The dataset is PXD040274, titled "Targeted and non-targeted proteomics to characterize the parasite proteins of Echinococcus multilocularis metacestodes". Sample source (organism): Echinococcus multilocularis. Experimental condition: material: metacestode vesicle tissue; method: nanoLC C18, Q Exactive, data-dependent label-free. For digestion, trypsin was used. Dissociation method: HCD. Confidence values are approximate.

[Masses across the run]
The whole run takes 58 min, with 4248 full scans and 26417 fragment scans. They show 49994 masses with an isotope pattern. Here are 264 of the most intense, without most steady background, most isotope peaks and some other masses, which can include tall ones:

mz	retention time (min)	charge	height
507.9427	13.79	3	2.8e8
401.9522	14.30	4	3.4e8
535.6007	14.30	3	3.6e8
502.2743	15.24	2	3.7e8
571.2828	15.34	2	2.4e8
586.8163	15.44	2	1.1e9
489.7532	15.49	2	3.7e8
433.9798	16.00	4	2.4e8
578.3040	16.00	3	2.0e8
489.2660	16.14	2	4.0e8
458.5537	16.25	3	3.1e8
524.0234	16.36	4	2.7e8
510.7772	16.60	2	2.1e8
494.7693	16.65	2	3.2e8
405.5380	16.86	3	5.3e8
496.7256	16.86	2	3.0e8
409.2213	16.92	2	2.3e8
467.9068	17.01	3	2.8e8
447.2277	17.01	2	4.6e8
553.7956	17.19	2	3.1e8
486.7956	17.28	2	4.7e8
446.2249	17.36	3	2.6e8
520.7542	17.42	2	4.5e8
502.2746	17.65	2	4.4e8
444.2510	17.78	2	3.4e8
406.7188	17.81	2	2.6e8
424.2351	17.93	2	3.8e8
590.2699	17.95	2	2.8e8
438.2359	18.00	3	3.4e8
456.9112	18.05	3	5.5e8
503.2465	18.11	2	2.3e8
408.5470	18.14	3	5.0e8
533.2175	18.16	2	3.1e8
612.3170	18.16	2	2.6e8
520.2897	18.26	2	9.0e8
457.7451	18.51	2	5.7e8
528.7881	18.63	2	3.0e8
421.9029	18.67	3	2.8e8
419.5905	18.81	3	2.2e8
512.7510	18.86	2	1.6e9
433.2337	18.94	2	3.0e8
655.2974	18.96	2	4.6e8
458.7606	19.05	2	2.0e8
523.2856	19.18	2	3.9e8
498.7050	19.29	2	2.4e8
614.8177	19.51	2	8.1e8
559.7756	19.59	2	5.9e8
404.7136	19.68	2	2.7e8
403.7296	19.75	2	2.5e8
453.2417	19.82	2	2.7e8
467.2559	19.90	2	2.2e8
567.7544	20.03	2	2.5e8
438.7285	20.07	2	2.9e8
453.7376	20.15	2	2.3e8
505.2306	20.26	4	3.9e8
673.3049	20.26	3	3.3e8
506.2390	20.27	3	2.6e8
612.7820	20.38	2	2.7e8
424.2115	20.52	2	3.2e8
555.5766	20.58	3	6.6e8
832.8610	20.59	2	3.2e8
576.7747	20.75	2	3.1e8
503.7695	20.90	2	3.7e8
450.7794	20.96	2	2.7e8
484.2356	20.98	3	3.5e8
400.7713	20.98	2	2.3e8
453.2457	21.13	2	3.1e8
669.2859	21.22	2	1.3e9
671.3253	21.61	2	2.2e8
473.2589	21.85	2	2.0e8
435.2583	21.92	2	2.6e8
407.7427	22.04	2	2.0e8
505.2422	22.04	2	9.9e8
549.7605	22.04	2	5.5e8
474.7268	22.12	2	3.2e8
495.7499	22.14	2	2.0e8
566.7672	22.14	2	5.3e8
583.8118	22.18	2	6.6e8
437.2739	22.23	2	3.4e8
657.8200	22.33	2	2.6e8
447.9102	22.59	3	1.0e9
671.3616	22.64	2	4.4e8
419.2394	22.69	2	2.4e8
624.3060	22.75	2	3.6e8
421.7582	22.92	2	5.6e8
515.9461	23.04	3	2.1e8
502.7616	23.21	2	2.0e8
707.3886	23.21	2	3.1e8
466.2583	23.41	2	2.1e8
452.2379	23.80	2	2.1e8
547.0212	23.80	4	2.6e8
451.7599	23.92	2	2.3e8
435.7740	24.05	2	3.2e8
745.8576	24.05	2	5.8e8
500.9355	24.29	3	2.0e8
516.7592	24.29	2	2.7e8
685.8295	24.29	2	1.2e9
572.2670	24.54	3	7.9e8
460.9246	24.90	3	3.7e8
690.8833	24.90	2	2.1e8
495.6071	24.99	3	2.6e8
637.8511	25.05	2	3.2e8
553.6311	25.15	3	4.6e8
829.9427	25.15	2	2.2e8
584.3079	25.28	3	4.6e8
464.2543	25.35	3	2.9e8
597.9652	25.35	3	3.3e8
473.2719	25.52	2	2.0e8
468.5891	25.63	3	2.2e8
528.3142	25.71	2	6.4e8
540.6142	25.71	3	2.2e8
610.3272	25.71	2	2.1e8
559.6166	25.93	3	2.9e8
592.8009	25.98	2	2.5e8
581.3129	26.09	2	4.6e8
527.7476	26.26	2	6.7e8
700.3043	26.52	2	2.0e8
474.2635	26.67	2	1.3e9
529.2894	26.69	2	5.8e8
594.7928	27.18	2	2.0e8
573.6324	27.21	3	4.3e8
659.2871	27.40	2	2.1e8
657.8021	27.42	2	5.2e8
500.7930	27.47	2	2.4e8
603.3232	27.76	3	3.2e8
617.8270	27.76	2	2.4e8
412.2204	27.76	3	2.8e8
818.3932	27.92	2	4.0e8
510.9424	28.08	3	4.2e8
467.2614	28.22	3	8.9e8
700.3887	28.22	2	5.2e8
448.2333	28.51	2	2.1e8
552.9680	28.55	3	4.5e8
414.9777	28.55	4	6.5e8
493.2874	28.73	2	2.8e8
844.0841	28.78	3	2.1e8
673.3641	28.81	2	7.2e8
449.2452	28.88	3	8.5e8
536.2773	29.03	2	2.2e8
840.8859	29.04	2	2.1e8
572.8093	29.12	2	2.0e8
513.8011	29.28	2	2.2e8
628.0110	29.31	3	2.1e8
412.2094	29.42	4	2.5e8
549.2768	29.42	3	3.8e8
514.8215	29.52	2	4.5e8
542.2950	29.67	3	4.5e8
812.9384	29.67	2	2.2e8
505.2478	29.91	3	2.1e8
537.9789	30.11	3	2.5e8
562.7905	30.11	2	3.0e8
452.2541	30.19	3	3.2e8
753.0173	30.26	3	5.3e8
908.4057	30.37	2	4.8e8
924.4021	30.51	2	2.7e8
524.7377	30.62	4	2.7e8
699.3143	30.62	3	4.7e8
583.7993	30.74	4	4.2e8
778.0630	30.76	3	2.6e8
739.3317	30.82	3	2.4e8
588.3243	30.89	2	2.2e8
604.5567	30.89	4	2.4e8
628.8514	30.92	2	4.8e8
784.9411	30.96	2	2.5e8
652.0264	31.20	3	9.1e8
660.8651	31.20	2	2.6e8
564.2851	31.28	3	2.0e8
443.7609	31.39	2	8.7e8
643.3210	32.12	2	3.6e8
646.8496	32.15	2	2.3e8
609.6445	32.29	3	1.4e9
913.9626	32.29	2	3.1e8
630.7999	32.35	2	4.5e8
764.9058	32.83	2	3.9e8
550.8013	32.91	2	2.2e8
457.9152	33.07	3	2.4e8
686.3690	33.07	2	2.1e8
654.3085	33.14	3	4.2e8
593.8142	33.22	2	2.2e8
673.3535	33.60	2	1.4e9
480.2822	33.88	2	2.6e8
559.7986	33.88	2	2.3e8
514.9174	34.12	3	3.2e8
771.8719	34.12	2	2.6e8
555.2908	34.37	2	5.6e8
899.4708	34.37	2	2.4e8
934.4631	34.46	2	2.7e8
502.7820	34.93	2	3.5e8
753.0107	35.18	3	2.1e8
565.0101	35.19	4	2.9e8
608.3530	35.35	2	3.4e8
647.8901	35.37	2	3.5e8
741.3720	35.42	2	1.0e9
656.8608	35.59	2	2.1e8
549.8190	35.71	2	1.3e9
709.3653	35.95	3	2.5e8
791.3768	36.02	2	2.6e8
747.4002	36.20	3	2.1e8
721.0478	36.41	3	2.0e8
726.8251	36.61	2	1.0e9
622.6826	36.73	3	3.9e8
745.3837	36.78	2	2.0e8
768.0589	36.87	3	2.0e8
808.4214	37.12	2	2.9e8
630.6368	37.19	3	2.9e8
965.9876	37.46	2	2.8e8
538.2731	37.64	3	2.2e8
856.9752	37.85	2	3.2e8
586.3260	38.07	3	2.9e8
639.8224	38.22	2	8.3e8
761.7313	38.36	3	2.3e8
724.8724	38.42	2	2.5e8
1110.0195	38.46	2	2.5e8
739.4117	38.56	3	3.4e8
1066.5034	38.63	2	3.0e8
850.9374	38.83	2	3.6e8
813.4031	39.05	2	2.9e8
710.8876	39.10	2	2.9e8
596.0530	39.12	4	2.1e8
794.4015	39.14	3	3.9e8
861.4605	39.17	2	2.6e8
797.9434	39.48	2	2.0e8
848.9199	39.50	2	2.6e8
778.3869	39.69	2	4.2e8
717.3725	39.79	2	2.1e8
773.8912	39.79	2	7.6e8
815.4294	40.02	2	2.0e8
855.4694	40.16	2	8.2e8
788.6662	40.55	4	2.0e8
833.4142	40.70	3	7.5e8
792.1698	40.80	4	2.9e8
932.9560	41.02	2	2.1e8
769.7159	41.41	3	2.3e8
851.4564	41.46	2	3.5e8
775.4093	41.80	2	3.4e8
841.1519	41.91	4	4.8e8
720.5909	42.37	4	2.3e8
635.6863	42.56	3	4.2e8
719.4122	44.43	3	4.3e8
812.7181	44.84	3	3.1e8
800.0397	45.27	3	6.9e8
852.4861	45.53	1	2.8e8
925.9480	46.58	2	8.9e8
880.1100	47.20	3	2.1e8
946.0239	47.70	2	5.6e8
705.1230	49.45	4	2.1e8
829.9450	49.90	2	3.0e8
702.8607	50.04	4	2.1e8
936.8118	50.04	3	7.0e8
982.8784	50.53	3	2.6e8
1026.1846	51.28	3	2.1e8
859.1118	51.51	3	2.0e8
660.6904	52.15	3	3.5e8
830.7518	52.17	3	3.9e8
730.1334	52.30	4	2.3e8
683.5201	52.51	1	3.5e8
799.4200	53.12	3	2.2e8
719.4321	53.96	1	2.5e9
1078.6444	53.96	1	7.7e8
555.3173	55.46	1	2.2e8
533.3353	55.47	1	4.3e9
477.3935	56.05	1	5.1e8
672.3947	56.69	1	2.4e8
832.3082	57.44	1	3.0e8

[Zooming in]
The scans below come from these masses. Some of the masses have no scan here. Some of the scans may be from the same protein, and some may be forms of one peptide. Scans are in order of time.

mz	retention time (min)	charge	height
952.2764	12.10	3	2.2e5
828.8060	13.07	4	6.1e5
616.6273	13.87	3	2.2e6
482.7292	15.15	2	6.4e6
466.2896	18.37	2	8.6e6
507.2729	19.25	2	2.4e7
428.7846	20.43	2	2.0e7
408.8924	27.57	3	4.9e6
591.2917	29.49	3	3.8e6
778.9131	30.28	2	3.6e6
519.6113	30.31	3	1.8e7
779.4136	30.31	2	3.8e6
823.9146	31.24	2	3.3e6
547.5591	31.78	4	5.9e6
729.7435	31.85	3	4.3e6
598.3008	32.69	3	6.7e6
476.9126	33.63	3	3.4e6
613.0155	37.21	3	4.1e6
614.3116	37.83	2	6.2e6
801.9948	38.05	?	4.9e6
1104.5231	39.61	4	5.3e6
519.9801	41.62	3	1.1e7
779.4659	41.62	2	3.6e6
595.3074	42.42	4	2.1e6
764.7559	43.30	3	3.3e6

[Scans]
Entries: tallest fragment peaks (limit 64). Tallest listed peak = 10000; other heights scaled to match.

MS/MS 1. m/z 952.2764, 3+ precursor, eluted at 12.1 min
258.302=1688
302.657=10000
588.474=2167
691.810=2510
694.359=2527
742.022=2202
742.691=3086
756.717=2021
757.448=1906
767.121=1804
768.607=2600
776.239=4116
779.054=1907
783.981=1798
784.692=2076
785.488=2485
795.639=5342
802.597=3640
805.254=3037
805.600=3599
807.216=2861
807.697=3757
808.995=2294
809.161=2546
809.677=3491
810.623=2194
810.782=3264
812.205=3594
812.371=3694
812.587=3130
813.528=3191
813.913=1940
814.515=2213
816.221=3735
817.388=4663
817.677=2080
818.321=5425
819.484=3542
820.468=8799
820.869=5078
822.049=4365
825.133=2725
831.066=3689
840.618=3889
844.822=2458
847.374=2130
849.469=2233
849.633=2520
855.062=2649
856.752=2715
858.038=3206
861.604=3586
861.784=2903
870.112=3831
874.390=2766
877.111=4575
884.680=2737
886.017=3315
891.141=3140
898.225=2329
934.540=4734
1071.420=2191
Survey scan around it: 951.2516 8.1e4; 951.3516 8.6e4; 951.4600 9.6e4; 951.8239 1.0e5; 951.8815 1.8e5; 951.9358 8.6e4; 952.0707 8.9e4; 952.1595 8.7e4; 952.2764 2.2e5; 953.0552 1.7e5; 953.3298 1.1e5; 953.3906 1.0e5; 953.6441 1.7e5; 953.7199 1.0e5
Annotated peaks: nothing assigned
Top hit: no reliable match

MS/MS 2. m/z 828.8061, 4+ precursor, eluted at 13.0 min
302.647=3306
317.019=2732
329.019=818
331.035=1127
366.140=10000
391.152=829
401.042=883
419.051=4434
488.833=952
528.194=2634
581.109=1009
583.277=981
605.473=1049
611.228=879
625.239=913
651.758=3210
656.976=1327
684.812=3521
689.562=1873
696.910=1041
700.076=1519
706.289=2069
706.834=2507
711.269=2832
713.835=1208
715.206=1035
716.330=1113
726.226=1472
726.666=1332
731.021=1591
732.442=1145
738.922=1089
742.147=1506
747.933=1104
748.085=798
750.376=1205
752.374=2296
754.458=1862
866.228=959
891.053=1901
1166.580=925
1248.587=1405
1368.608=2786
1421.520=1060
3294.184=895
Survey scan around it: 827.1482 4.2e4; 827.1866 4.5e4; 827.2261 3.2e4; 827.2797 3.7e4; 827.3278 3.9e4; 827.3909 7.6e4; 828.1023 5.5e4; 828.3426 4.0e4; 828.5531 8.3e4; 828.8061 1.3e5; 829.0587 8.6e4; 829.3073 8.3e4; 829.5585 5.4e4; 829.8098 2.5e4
Annotated peaks: nothing assigned
Top hit: not identified

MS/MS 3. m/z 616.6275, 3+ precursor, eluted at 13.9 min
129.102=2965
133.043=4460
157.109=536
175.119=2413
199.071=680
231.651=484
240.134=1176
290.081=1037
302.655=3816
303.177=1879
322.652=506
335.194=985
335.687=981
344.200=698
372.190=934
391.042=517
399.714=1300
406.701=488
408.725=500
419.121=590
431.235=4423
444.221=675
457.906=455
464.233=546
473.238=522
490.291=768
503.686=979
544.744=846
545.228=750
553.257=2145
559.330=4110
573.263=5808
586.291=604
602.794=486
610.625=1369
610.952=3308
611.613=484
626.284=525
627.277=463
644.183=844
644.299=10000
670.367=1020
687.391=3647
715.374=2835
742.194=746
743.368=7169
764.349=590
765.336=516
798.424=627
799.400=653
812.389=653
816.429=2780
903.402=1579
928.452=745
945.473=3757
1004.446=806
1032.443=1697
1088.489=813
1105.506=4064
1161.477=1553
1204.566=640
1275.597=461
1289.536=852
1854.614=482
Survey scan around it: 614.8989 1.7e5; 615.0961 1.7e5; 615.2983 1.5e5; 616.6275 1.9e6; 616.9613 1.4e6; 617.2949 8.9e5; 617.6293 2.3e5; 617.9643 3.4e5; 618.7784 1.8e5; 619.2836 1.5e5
Annotated peaks: y1+ at 175.119, y2+ at 303.177, y3+ at 431.235, y4+ at 559.330, y5+ at 687.391, y5++ at 344.200, y6+ at 816.429, y6++ at 408.725, y7+ at 945.473, y7++ at 473.238, y8+ at 1105.506, y8++ at 553.257, y9+ at 1204.566, y9++ at 602.794, y10+ at 1275.597, b4+ at 444.221, b5+ at 573.263, b6+ at 644.299, b6++ at 322.652, b7+ at 743.368, b7++ at 372.190, b8+ at 903.402, b9+ at 1032.443, b10+ at 1161.477, b11+ at 1289.536, y1-H2O+ at 157.109, y5-NH3+ at 670.367, y5-NH3++ at 335.687, y6-H2O+ at 798.424, y6-NH3+ at 799.400, y6-H2O++ at 399.714, y7-NH3+ at 928.452, y7-H2O++ at 464.233, y8-NH3+ at 1088.489, y8-NH3++ at 544.744, b6-H2O+ at 626.284, b6-NH3+ at 627.277, b13-H2O++ at 764.349, a7+ at 715.374, a9+ at 1004.446, prec-H2O+++ at 610.625, prec-NH3+++ at 610.952, C(+57.02)E internal at 290.081, C(+57.02)EE internal at 419.121, imm. C(cam) at 133.043
Top hit: RGETEAVC(+57.02)EEQKQQR
Probability: 99%
Alternatives: n/a
Protein: DNA binding SAP (EmuJ_001158900, A0A068YGR5)

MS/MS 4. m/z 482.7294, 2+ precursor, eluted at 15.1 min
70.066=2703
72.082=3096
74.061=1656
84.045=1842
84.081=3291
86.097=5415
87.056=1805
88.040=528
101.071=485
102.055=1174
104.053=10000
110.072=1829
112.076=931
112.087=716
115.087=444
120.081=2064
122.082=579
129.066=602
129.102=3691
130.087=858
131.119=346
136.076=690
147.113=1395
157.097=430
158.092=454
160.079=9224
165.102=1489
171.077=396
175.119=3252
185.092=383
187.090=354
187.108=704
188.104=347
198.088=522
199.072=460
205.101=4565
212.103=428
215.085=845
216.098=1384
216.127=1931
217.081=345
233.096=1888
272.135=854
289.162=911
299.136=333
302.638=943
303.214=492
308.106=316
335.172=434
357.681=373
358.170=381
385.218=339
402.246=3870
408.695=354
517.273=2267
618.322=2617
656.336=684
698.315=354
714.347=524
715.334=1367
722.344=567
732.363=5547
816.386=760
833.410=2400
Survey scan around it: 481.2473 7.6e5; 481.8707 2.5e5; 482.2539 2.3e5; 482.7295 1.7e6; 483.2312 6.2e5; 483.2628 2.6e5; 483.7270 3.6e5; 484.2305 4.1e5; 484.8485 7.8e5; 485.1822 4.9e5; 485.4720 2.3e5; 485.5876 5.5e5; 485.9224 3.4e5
Annotated peaks: y1+ at 175.119, y2+ at 289.162, y3+ at 402.246, y4+ at 517.273, y5+ at 618.322, y6+ at 732.363, y7+ at 833.410, b2+ at 233.096, y1-NH3+ at 158.092, y2-NH3+ at 272.135, y3-NH3+ at 385.218, y6-H2O+ at 714.347, y6-NH3+ at 715.334, y6-H2O++ at 357.681, y6-NH3++ at 358.170, y7-NH3+ at 816.386, y7-NH3++ at 408.695, b2-H2O+ at 215.085, a2+ at 205.101, TN-CO internal at 188.104, TN-H2O internal at 198.088, TD-H2O internal at 199.072, TN internal at 216.098, TD internal at 217.081, imm. T at 74.061, imm. L/I at 86.097, imm. N at 87.056, imm. D at 88.040, imm. M at 104.053, imm. R-NH3 at 112.087
Top hit: MTNTDLNR
Probability: 99%
Alternatives: n/a
Protein: Ribosomal protein l4 (EmuJ_000860300, A0A068YFM2)

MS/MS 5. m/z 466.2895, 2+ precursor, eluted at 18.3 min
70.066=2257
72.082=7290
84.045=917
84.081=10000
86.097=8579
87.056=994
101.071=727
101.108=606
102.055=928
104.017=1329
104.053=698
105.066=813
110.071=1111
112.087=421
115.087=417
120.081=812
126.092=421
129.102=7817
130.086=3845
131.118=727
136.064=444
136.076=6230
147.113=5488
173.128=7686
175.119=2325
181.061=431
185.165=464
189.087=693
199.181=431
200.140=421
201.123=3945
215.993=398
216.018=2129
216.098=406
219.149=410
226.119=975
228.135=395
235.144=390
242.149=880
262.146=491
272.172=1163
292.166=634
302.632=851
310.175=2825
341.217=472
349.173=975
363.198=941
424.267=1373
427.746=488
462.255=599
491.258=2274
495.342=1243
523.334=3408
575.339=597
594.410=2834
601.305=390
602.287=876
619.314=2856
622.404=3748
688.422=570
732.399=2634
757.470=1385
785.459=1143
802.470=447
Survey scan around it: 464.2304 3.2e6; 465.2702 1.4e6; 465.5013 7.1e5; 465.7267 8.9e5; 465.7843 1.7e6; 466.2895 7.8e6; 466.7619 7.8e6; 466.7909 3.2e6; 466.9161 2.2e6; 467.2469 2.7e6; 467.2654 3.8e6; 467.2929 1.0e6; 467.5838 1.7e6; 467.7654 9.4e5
Annotated peaks: y1+ at 147.113, y2+ at 310.175, b4+ at 424.267, b5+ at 523.334, b6+ at 622.404, b7+ at 785.459, y1-H2O+ at 129.102, y1-NH3+ at 130.086, y2-H2O+ at 292.166, a5+ at 495.342, a6+ at 594.410, a7+ at 757.470, imm. P at 70.066, imm. V at 72.082, imm. K-NH3 at 84.081, imm. L/I at 86.097, imm. K at 101.108, imm. R-NH3 at 112.087, imm. Y at 136.076
Top hit: RGPIVVYK
Probability: 99%
Alternatives: n/a
Protein: Ribosomal protein l4 (EmuJ_000860300, A0A068YFM2)
Probable co-eluting peptide: SLLQQTSR/2 at m/z 466.76, with y1+ at 175.119, b2+ at 201.123, y3+ at 363.198, y4+ at 491.258, y5+ at 619.314, y6+ at 732.399

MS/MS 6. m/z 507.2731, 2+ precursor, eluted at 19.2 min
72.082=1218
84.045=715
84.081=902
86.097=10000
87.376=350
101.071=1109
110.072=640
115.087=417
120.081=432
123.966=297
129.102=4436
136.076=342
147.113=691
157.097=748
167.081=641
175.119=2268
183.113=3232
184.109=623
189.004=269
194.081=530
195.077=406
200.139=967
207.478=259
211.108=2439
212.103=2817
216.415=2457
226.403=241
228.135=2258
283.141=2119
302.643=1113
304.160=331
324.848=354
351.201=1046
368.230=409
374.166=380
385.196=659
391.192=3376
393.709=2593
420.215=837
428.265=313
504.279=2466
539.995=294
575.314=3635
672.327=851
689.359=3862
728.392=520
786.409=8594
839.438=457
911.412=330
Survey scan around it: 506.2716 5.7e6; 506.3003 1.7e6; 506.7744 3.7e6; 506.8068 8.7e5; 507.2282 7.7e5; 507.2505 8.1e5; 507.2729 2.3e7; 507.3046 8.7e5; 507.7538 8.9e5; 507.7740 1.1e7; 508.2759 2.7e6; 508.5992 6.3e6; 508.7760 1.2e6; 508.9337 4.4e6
Annotated peaks: y1+ at 175.119, y2+ at 304.160, y3+ at 391.192, y4+ at 504.279, y5+ at 575.314, y6+ at 689.359, y7+ at 786.409, y7++ at 393.709, b2+ at 228.135, y3-NH3+ at 374.166, y6-NH3+ at 672.327, y7-NH3++ at 385.196, b2-NH3+ at 211.108, a2+ at 200.139, NP-CO internal at 184.109, NP internal at 212.103, PNA internal at 283.141, imm. E-H2O at 84.045, imm. L/I at 86.097
Top hit: LNPNAISER
Probability: 99%
Alternatives: n/a
Protein: Ribosomal protein l4 (EmuJ_000860300, A0A068YFM2)

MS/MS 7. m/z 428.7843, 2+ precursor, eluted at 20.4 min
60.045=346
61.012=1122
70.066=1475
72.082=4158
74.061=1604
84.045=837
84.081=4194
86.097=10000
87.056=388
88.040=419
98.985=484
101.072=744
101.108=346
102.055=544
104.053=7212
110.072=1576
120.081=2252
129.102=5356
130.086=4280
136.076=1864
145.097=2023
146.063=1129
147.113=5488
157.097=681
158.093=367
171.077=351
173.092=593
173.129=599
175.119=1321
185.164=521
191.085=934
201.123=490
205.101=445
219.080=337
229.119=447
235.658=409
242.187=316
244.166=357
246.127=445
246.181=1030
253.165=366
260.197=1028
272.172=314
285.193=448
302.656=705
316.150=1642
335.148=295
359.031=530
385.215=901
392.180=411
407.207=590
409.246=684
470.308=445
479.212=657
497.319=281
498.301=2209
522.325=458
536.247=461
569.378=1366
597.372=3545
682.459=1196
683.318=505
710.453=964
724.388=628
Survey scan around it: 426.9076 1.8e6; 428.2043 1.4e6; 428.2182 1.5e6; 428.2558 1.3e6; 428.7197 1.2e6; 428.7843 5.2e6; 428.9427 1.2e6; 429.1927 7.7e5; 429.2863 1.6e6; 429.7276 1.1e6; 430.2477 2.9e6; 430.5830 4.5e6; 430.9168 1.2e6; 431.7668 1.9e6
Annotated peaks: nothing assigned
Top hit: no confident match

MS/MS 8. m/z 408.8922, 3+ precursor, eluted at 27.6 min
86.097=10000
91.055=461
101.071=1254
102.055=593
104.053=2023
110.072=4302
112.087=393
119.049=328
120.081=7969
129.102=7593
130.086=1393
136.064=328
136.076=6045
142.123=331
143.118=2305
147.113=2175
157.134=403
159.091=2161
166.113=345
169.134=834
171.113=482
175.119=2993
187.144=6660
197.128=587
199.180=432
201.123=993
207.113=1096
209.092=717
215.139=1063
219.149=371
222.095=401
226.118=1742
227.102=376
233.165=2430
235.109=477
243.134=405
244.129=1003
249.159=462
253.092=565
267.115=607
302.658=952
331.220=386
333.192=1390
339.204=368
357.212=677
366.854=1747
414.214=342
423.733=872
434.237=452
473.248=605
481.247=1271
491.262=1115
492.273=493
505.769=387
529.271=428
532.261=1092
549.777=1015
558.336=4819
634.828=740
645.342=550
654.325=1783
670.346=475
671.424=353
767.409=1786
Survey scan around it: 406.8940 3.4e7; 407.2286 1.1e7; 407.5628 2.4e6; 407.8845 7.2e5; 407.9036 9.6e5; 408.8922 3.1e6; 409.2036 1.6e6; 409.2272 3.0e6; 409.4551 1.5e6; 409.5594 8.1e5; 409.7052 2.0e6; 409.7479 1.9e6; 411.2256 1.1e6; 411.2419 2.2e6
Annotated peaks: y1+ at 147.113, y2+ at 333.192, y3+ at 434.237, y4+ at 491.262, y5+ at 654.325, y6+ at 767.409, y8++ at 505.769, b2+ at 215.139, y1-H2O+ at 129.102, y1-NH3+ at 130.086, y4-H2O+ at 473.248, b2-H2O+ at 197.128, a2+ at 187.144, LDK internal at 357.212, imm. L/I at 86.097, imm. Y at 136.076, imm. W at 159.091
Top hit: TLDKLYGTWK
Probability: 99%
Alternatives: n/a
Protein: Ribosomal protein l4 (EmuJ_000860300, A0A068YFM2)

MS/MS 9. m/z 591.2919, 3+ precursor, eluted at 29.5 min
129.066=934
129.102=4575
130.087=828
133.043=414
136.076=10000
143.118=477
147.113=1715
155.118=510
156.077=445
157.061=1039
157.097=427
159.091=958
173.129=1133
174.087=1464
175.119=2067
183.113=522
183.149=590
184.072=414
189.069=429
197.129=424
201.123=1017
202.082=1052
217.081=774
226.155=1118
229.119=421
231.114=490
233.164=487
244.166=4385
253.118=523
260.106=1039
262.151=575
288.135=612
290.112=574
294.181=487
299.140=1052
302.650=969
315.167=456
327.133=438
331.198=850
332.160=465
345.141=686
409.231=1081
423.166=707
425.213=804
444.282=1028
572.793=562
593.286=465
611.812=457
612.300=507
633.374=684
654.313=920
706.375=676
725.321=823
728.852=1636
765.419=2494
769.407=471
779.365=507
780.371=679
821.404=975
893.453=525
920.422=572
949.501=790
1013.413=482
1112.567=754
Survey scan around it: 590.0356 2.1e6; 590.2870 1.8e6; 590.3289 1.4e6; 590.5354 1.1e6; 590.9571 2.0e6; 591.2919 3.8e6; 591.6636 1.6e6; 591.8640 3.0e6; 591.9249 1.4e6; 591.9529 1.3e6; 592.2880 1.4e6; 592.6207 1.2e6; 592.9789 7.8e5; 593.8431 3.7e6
Annotated peaks: y1+ at 147.113, y2+ at 244.166, y3+ at 331.198, y4+ at 444.282, y6+ at 706.375, y7+ at 821.404, y8+ at 949.501, y9+ at 1112.567, y12++ at 728.852, b2+ at 202.082, b3+ at 315.167, y1-H2O+ at 129.102, y1-NH3+ at 130.087, y2-H2O+ at 226.155, y3-H2O++ at 157.097, y10-H2O++ at 611.812, y10-NH3++ at 612.300, b2-H2O+ at 184.072, a2+ at 174.087, SI-CO internal at 173.129, SI-H2O internal at 183.113, SI internal at 201.123, SE internal at 217.081, DL internal at 229.119, SEQ-H2O internal at 327.133, SEQ internal at 345.141, imm. Y at 136.076
Top hit: NSISEQYKDFDLSPK isolated at M+1
Probability: 99%
Alternatives: n/a
Protein: DNA binding SAP (EmuJ_001158900, A0A068YGR5)

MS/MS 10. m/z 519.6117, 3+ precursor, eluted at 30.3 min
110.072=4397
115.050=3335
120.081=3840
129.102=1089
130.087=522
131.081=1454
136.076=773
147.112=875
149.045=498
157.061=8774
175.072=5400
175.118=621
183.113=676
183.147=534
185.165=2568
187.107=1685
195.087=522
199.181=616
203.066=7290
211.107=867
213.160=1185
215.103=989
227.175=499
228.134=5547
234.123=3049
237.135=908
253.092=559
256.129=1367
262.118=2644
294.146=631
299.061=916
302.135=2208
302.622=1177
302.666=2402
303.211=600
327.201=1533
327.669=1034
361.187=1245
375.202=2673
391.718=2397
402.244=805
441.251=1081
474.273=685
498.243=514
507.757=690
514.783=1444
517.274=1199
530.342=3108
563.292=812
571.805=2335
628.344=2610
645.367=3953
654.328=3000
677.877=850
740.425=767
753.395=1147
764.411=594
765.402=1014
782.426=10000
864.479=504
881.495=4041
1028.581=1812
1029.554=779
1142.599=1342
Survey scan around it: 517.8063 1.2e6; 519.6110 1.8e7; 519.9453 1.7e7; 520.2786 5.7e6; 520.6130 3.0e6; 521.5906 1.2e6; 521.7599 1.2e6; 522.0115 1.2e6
Annotated peaks: y1+ at 147.112, y2+ at 303.211, y4+ at 530.342, y5+ at 645.367, y6+ at 782.426, y6++ at 391.718, y7+ at 881.495, y7++ at 441.251, y8+ at 1028.581, y8++ at 514.783, y9+ at 1142.599, y9++ at 571.805, y10++ at 628.344, y11++ at 677.877, b2+ at 203.066, b3+ at 302.135, y1-H2O+ at 129.102, y1-NH3+ at 130.087, y6-H2O+ at 764.411, y6-NH3+ at 765.402, y7-NH3+ at 864.479, y9-NH3++ at 563.292, a2+ at 175.072, VL-CO internal at 185.165, DV-CO internal at 187.107, VL internal at 213.160, DV internal at 215.103, LN internal at 228.134, NF-CO internal at 234.123, VH internal at 237.135, HD internal at 253.092, NF internal at 262.118, VLN internal at 327.201, NFV internal at 361.187, LNF internal at 375.202, VLNF internal at 474.273, NFVH internal at 498.243, imm. H at 110.072, imm. F at 120.081
Top hit: SDVLNFVHDNLRK
Probability: 99%
Alternatives: n/a
Protein: Ribosomal protein l4 (EmuJ_000860300, A0A068YFM2)

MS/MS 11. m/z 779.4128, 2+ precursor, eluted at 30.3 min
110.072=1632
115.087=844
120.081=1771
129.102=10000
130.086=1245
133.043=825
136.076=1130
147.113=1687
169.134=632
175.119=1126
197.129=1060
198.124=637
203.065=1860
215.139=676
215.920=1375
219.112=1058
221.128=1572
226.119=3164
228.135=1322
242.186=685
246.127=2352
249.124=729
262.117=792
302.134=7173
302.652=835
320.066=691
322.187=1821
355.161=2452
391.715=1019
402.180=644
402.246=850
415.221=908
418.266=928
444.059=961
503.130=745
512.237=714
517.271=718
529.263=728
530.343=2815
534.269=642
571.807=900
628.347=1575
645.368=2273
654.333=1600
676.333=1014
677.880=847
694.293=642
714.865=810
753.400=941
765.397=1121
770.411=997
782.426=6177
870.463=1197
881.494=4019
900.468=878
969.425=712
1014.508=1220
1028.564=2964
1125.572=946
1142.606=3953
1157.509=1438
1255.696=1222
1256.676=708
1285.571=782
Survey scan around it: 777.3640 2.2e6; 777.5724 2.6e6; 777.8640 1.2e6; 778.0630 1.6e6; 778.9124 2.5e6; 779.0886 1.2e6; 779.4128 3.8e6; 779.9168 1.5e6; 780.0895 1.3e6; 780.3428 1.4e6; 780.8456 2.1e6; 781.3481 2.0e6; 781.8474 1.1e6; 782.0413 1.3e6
Annotated peaks: y1+ at 147.113, y4+ at 530.343, y5+ at 645.368, y6+ at 782.426, y6++ at 391.715, y7+ at 881.494, y8+ at 1028.564, y9+ at 1142.606, y9++ at 571.807, y10+ at 1255.696, y10++ at 628.347, y11++ at 677.880, b2+ at 203.065, b3+ at 302.134, b4+ at 415.221, b5+ at 529.263, b6+ at 676.333, y1-H2O+ at 129.102, y1-NH3+ at 130.086, y6-NH3+ at 765.397, y9-NH3+ at 1125.572, b5-NH3+ at 512.237, LN internal at 228.135, NF internal at 262.117, imm. H at 110.072, imm. F at 120.081
Top hit: SDVLNFVHDNLRK isolated at M+1
Probability: 99%
Alternatives: n/a
Protein: Ribosomal protein l4 (EmuJ_000860300, A0A068YFM2)

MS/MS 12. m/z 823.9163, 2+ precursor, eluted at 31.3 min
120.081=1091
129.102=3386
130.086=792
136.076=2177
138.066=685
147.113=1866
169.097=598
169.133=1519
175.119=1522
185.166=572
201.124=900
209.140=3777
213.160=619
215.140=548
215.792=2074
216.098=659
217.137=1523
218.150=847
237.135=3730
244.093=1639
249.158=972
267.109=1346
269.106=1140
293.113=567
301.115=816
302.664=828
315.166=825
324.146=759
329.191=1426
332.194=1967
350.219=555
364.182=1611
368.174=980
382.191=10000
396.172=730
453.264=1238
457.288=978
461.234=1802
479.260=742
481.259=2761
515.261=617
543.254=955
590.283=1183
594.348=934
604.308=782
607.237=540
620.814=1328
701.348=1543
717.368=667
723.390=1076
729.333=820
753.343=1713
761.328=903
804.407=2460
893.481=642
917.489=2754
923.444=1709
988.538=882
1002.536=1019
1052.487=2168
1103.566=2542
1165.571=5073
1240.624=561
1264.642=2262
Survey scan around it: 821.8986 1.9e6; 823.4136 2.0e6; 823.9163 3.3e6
Annotated peaks: nothing assigned
Top hit: unknown

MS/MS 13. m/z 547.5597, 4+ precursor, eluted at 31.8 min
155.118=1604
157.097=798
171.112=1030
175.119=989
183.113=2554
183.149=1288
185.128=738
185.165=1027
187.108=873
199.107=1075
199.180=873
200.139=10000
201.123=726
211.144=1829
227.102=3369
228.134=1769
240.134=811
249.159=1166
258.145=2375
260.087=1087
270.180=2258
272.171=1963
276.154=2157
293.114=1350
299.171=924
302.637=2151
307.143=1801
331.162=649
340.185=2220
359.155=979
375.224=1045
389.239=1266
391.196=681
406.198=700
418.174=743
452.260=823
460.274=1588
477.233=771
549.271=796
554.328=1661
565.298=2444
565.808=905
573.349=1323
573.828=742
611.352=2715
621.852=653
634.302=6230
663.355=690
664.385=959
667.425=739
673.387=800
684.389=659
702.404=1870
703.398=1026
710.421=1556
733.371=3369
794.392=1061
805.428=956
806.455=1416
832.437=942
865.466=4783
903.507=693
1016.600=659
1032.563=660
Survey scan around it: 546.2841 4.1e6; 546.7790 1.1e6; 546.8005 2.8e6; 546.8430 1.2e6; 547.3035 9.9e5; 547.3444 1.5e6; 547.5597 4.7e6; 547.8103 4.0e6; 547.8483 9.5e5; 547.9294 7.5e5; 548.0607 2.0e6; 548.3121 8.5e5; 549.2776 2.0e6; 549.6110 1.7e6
Annotated peaks: y2+ at 276.154, y3+ at 375.224, y6+ at 634.302, y7+ at 733.371, y8+ at 832.437, b7+ at 806.455, b8+ at 903.507, b8++ at 452.260, b9+ at 1032.563, b11++ at 621.852, y2-H2O+ at 258.145, SGD internal at 260.087, IPE internal at 340.185, VSGD internal at 359.155
Top hit: GHRVDKIPELPLVVSGDVEK
Probability: 90%
Alternatives: n/a
Protein: Ribosomal protein l4 (EmuJ_000860300, A0A068YFM2)
Probable co-eluting peptide: GVLLVGPPGVGK/2 at m/z 546.84, with b2+ at 157.097, b3+ at 270.180, y6+ at 554.328, y7+ at 611.352, y8+ at 710.421

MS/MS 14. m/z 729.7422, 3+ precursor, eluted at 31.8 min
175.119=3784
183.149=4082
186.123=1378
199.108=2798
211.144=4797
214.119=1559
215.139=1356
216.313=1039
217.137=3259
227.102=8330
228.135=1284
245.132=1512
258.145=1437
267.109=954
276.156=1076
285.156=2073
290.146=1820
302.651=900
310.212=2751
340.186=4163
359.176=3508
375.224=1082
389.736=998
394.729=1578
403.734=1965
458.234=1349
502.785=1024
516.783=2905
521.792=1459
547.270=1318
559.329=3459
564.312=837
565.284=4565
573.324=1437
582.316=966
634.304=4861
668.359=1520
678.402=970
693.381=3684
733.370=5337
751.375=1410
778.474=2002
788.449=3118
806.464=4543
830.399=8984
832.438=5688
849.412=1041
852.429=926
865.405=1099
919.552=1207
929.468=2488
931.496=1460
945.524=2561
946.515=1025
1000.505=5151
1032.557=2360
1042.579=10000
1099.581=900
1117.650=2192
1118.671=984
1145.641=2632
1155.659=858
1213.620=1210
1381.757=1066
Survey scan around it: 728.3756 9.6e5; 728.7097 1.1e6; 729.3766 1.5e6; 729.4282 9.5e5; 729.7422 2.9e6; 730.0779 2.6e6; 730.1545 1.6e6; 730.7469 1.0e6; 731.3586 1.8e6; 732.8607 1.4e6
The same neutral mass as scan 13, at another charge and at about the same time. Recurring here: scan 13's b7+, b9+, y2+, y3+, y6+, y7+ and y8+.
Annotated peaks: y2+ at 276.156, y3+ at 375.224, y5+ at 547.270, y6+ at 634.304, y7+ at 733.370, y8+ at 832.438, y9+ at 945.524, y10+ at 1042.579, y10++ at 521.792, y11+ at 1155.659, y13+ at 1381.757, b5+ at 565.284, b6+ at 693.381, b7+ at 806.464, b7++ at 403.734, b9+ at 1032.557, b9++ at 516.783, b10+ at 1145.641, b10++ at 573.324, y2-H2O+ at 258.145, b7-H2O+ at 788.449, b7-H2O++ at 394.729, a10+ at 1117.650, IP-CO internal at 183.149, PE-CO internal at 199.108, IP internal at 211.144, PE internal at 227.102, PLV internal at 310.212, IPE internal at 340.186
Top hit: GHRVDKIPELPLVVSGDVEK
Probability: 99%
Alternatives: n/a
Protein: Ribosomal protein l4 (EmuJ_000860300, A0A068YFM2)
Probable co-eluting peptide: MINVAVPNTIDDR/2 at m/z 729.37, with y1+ at 175.119, b2+ at 245.132, y2+ at 290.146, b3+ at 359.176, y7+ at 830.399, y8+ at 929.468, y9+ at 1000.505, y11+ at 1213.620

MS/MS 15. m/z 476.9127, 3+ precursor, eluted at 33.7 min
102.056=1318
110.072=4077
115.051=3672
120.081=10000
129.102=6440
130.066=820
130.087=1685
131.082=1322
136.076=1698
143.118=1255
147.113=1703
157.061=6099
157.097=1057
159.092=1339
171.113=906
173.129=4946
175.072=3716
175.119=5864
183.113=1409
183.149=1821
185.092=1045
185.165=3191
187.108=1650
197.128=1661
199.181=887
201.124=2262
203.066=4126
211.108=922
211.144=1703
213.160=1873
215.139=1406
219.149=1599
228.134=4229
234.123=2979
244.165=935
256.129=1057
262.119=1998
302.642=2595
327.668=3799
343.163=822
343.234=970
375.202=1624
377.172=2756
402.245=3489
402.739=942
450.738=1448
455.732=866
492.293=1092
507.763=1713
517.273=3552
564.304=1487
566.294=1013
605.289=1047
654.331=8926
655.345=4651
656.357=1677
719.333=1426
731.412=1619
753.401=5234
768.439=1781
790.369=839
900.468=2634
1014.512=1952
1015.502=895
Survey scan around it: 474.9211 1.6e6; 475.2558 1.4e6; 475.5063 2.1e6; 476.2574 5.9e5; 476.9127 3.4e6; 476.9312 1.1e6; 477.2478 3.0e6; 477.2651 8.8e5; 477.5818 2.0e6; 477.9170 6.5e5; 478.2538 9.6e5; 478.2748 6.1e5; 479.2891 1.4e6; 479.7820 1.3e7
Against scan 10, the neutral mass is about 128.10 Da lighter. Shared peaks include that scan's b2+. Shifted by that mass, divided by the ion's charge: that scan's y2+ to 175.119 (y1+ here), y4+ to 402.245 (y3+ here), y5+ to 517.273 (y4+ here), y6+ to 654.331 (y5+ here), y6++ to 327.668 (y5++ here).
Annotated peaks: y1+ at 175.119, y3+ at 402.245, y4+ at 517.273, y5+ at 654.331, y5++ at 327.668, y6+ at 753.401, y7+ at 900.468, y7++ at 450.738, y8+ at 1014.512, y8++ at 507.763, y9++ at 564.304, b2+ at 203.066, a2+ at 175.072, DNL internal at 343.163, LNF internal at 375.202, imm. H at 110.072, imm. F at 120.081
Top hit: SDVLNFVHDNLR
Probability: 99%
Alternatives: n/a
Protein: Ribosomal protein l4 (EmuJ_000860300, A0A068YFM2)

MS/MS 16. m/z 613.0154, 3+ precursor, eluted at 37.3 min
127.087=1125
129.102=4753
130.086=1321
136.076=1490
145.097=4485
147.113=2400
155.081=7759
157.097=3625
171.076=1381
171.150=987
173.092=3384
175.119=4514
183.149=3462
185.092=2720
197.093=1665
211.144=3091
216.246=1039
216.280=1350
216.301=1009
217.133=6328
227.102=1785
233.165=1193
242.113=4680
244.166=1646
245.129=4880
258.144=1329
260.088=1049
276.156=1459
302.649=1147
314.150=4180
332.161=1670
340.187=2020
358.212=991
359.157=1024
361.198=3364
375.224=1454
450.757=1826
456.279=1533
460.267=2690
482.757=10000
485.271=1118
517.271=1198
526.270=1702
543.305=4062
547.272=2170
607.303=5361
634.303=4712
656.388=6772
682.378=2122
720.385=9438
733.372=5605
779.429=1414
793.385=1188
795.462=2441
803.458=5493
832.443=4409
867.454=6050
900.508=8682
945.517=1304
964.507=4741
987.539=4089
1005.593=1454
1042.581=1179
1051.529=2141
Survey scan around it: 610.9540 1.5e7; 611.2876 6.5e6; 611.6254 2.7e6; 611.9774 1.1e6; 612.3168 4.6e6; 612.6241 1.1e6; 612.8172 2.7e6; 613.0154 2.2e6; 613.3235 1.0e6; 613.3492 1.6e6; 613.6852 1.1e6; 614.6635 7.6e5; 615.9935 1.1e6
Against scan 14, the neutral mass is about 350.18 Da lighter. Shared peaks include that scan's y2+, y3+, y5+, y6+, y7+, y8+, y9+ and y10+. Shifted by that mass: that scan's b7+ to 456.279 (b4+ here), b9+ to 682.378 (b6+ here), b10+ to 795.462 (b7+ here).
Annotated peaks: y1+ at 147.113, y2+ at 276.156, y3+ at 375.224, y5+ at 547.272, y6+ at 634.303, y7+ at 733.372, y8+ at 832.443, y9+ at 945.517, y10+ at 1042.581, b4+ at 456.279, b6+ at 682.378, b7+ at 795.462, b9+ at 1005.593, y1-H2O+ at 129.102, y1-NH3+ at 130.086, y2-H2O+ at 258.144, y15-NH3++ at 803.458, b2-H2O+ at 197.093, SGD internal at 260.088, IPE internal at 340.187, VSGD internal at 359.157
Top hit: VDKIPELPLVVSGDVEK
Probability: 99%
Alternatives: n/a
Protein: Ribosomal protein l4 (EmuJ_000860300, A0A068YFM2)
Probable co-eluting peptide: ATSPFLM(+15.99)VWR/2 at m/z 612.31, with b2+ at 173.092, y1+ at 175.119, y2+ at 361.198, y3+ at 460.267, y4+ at 607.303, y5+ at 720.385, y6+ at 867.454, y7+ at 964.507

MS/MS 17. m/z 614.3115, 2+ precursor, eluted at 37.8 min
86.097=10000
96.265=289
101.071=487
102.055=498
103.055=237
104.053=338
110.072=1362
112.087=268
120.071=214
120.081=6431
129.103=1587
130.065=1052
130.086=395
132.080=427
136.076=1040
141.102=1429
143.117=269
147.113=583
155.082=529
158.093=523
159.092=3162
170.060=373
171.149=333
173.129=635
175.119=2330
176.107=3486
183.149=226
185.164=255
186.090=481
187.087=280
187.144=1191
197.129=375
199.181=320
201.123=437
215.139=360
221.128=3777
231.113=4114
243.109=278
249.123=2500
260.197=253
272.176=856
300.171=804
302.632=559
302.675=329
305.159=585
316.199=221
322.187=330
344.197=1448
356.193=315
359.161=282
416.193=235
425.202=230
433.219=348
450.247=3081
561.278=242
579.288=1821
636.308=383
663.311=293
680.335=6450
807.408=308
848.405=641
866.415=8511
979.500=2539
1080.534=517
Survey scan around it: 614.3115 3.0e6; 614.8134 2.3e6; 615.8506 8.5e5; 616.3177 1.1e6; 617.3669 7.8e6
Annotated peaks: y1+ at 175.119, y2+ at 322.187, y4+ at 450.247, y5+ at 579.288, y6+ at 680.335, y7+ at 866.415, y8+ at 979.500, b2+ at 249.123, y1-NH3+ at 158.093, y2-NH3+ at 305.159, y4-NH3+ at 433.219, y5-H2O+ at 561.278, y6-NH3+ at 663.311, y7-H2O+ at 848.405, y7-NH3++ at 425.202, b2-H2O+ at 231.113, b3-H2O+ at 344.197, a2+ at 221.128, TI-CO internal at 187.144, TI-H2O internal at 197.129, TI internal at 215.139, IW-CO internal at 272.176, IW internal at 300.171, imm. L/I at 86.097, imm. E at 102.055, imm. R-NH3 at 112.087, imm. F at 120.081, imm. W at 159.092
Top hit: FTIWTEGAFR
Probability: 99%
Alternatives: n/a
Protein: Ribosomal protein l4 (EmuJ_000860300, A0A068YFM2)

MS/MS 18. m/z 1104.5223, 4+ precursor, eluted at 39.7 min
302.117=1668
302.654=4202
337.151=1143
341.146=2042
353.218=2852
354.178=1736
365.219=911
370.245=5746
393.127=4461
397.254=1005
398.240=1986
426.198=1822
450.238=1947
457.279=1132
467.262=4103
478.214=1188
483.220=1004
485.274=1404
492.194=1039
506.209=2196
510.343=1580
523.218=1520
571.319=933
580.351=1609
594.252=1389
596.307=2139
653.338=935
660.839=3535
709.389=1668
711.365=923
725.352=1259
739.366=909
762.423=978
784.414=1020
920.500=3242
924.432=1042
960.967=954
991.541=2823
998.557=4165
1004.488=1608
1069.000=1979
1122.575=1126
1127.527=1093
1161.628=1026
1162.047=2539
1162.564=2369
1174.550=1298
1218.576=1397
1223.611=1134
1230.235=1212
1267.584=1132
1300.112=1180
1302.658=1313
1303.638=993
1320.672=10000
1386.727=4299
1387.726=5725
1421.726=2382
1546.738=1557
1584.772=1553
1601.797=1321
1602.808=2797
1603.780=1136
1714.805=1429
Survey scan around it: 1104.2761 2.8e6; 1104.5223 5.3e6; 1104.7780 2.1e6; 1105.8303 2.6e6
Annotated peaks: nothing assigned
Top hit: no peptide assigned

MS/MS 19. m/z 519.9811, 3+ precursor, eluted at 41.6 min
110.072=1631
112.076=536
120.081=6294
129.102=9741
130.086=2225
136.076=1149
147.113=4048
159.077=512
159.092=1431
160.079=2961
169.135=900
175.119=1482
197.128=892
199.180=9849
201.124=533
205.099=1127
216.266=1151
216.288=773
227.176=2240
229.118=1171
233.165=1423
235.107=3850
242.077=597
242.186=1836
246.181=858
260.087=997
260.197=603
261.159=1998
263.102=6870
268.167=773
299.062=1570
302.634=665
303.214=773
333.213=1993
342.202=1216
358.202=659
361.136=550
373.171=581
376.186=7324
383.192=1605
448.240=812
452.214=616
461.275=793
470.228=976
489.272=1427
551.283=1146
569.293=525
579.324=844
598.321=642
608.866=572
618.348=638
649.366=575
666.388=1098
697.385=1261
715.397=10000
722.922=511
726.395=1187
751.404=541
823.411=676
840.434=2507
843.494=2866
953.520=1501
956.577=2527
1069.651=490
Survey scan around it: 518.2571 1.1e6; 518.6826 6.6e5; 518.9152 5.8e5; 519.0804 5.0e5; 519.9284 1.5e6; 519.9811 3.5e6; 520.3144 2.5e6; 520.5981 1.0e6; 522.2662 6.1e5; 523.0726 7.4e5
Annotated peaks: y1+ at 147.113, y2+ at 246.181, y3+ at 333.213, y4+ at 448.240, y6+ at 618.348, y7+ at 715.397, y7++ at 358.202, y8+ at 843.494, y9+ at 956.577, y11++ at 608.866, y12++ at 666.388, y13++ at 722.922, b2+ at 227.176, b3+ at 342.202, b4+ at 489.272, y1-H2O+ at 129.102, y1-NH3+ at 130.086, y7-H2O+ at 697.385, a2+ at 199.180, a4+ at 461.275, PV-CO internal at 169.135, PV internal at 197.128, LD-CO internal at 201.124, LD internal at 229.118, FL-CO internal at 233.165, DF-CO internal at 235.107, LK internal at 242.186, FL internal at 261.159, DF internal at 263.102, PVA internal at 268.167, VADS internal at 373.171, LDF internal at 376.186, PVAD internal at 383.192, PVADSV internal at 569.293, imm. F at 120.081
Top hit: LLDFLLKPVADSVK
Probability: 99%
Alternatives: n/a
Protein: DNA binding SAP (EmuJ_001158900, A0A068YGR5)

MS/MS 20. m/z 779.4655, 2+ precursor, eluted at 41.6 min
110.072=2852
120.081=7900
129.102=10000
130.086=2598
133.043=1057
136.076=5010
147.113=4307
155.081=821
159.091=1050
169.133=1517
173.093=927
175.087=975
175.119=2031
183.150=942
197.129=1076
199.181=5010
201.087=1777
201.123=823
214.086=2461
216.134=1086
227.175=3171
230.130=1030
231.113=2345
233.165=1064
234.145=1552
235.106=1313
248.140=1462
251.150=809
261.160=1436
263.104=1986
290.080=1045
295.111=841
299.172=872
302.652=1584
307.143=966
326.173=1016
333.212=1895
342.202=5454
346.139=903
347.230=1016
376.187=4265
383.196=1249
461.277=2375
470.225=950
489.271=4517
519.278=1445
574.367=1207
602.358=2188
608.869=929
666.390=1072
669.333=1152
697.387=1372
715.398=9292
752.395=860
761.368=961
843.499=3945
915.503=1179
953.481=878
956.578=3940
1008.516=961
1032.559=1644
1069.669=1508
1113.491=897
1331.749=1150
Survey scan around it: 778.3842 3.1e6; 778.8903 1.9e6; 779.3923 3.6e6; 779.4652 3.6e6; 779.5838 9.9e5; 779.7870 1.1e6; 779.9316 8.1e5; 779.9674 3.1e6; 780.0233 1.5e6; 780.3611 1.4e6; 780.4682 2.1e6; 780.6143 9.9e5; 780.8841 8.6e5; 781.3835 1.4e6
The same neutral mass as scan 19, in a different charge state and at about the same time. Shared peaks include scan 19's b3+, b4+, y1+, y3+, y7+, y8+, y9+ and y11++.
Annotated peaks: y1+ at 147.113, y3+ at 333.212, y5+ at 519.278, y7+ at 715.398, y8+ at 843.499, y9+ at 956.578, y10+ at 1069.669, y11++ at 608.869, y12+ at 1331.749, b2+ at 227.175, b3+ at 342.202, b4+ at 489.271, b5+ at 602.358, y1-H2O+ at 129.102, y1-NH3+ at 130.086, y7-H2O+ at 697.387, a2+ at 199.181, a4+ at 461.277, PV-CO internal at 169.133, PV internal at 197.129, FL-CO internal at 233.165, DF-CO internal at 235.106, FL internal at 261.160, DF internal at 263.104, LDF internal at 376.187, PVADS internal at 470.225, imm. F at 120.081
Top hit: LLDFLLKPVADSVK
Probability: 98%
Alternatives: n/a
Protein: DNA binding SAP (EmuJ_001158900, A0A068YGR5)

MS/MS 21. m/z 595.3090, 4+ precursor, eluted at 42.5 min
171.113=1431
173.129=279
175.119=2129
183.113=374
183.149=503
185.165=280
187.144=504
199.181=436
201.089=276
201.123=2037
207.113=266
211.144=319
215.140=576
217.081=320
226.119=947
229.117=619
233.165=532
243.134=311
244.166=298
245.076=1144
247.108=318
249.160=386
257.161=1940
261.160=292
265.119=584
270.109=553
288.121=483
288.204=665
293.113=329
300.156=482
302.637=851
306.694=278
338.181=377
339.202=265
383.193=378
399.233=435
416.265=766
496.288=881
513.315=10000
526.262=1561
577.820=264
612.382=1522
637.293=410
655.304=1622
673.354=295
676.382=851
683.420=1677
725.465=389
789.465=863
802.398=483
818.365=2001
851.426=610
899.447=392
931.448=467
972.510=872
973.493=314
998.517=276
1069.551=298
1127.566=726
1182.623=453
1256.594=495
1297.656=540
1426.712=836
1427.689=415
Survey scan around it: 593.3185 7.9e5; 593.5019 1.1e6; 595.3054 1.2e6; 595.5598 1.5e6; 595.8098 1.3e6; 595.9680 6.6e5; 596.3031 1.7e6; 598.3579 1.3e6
Annotated peaks: nothing assigned
Top hit: not identified
Several fragments fit a peptide of similar m/z: FKDIFAEIYESTYR/3 at m/z 594.63, with y1+ at 175.119, y2+ at 338.181, y4+ at 526.262, y5+ at 655.304, y6+ at 818.365, b7+ at 851.426, y7+ at 931.448

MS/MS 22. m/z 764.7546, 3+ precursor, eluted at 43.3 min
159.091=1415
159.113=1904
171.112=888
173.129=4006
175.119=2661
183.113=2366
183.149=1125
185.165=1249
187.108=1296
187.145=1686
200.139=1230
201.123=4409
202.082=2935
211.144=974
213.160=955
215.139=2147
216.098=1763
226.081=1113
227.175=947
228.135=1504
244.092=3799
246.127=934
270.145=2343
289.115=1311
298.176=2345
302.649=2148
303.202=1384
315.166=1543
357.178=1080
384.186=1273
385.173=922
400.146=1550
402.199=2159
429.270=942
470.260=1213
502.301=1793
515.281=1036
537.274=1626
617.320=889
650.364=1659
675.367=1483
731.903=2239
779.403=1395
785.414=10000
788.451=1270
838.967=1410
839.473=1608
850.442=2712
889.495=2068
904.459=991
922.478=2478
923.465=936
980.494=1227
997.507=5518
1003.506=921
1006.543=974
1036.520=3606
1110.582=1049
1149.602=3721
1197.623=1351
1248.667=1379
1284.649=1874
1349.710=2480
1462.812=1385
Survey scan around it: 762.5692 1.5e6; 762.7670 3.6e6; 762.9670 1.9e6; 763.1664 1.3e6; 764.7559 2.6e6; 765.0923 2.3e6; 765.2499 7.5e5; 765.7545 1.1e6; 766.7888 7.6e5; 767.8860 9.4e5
Annotated peaks: y3+ at 303.202, y5+ at 502.301, y6+ at 617.320, y8+ at 785.414, y9+ at 922.478, y10+ at 1036.520, y11+ at 1149.602, y12+ at 1248.667, y13+ at 1349.710, y13++ at 675.367, y14+ at 1462.812, y14++ at 731.903, y15++ at 788.451, y16++ at 838.967, y17++ at 889.495, b2+ at 201.123, b4+ at 402.199, b5+ at 515.281, y9-H2O+ at 904.459, b2-H2O+ at 183.113, b3-H2O+ at 270.145, b4-H2O+ at 384.186, b4-NH3+ at 385.173, a2+ at 173.129, VL-CO internal at 185.165, LT-CO internal at 187.145, NL-CO internal at 200.139, SN internal at 202.082, VL internal at 213.160, LT internal at 215.139, IL internal at 227.175, NL internal at 228.135, SSN internal at 289.115, SNL internal at 315.166, LTTI internal at 429.270, y16++ M+1 at 839.473
Top hit: LSSNLTTILTVLNHPADQAGVK
Probability: 99%
Alternatives: n/a
Protein: Bromodomain containing 2 (EmuJ_000332900, A0A068XTP8)
Probable co-eluting peptide: NESSIFAELGAFSR/2 at m/z 764.38, with y1+ at 175.119, b2+ at 244.092, y6+ at 650.364, y7+ at 779.403, y8+ at 850.442, y9+ at 997.507, y11+ at 1197.623

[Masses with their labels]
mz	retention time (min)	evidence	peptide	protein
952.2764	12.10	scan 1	no label	-
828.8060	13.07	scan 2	no label	-
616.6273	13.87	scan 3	RGETEAVC(+57.02)EEQKQQR	DNA binding SAP (A0A068YGR5)
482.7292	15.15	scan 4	MTNTDLNR	Ribosomal protein l4 (A0A068YFM2)
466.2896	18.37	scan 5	RGPIVVYK	Ribosomal protein l4 (A0A068YFM2)
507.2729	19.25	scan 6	LNPNAISER	Ribosomal protein l4 (A0A068YFM2)
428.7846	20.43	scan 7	no label	-
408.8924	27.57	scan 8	TLDKLYGTWK	Ribosomal protein l4 (A0A068YFM2)
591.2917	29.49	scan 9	NSISEQYKDFDLSPK isolated at M+1	DNA binding SAP (A0A068YGR5)
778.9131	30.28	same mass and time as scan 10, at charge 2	SDVLNFVHDNLRK	Ribosomal protein l4 (A0A068YFM2)
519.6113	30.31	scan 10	SDVLNFVHDNLRK	Ribosomal protein l4 (A0A068YFM2)
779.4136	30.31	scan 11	SDVLNFVHDNLRK isolated at M+1	Ribosomal protein l4 (A0A068YFM2)
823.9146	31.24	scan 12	no label	-
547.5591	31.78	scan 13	GHRVDKIPELPLVVSGDVEK	Ribosomal protein l4 (A0A068YFM2)
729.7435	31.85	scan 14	GHRVDKIPELPLVVSGDVEK	Ribosomal protein l4 (A0A068YFM2)
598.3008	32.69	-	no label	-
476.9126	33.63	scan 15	SDVLNFVHDNLR	Ribosomal protein l4 (A0A068YFM2)
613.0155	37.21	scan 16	VDKIPELPLVVSGDVEK	Ribosomal protein l4 (A0A068YFM2)
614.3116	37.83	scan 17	FTIWTEGAFR	Ribosomal protein l4 (A0A068YFM2)
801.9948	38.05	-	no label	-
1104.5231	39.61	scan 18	no label	-
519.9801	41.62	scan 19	LLDFLLKPVADSVK	DNA binding SAP (A0A068YGR5)
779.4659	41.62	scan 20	LLDFLLKPVADSVK	DNA binding SAP (A0A068YGR5)
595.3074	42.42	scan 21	no label	-
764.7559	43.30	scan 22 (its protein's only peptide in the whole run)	LSSNLTTILTVLNHPADQAGVK	Bromodomain containing 2 (A0A068XTP8) (rests on one peptide)

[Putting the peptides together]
- Scans 3, 9, 19 and 20: 3 peptides of DNA binding SAP (EmuJ_001158900, A0A068YGR5). These scans cover residues 51-65, 219-232 and 453-467 of its 526 residues.
- Scans 4, 5, 6, 8, 10, 11, 13, 14, 15, 16 and 17: 9 peptides of Ribosomal protein l4 (EmuJ_000860300, A0A068YFM2). These scans cover residues 115-127, 222-241, 286-293, 330-349, 365-372 and 411-419 of its 454 residues.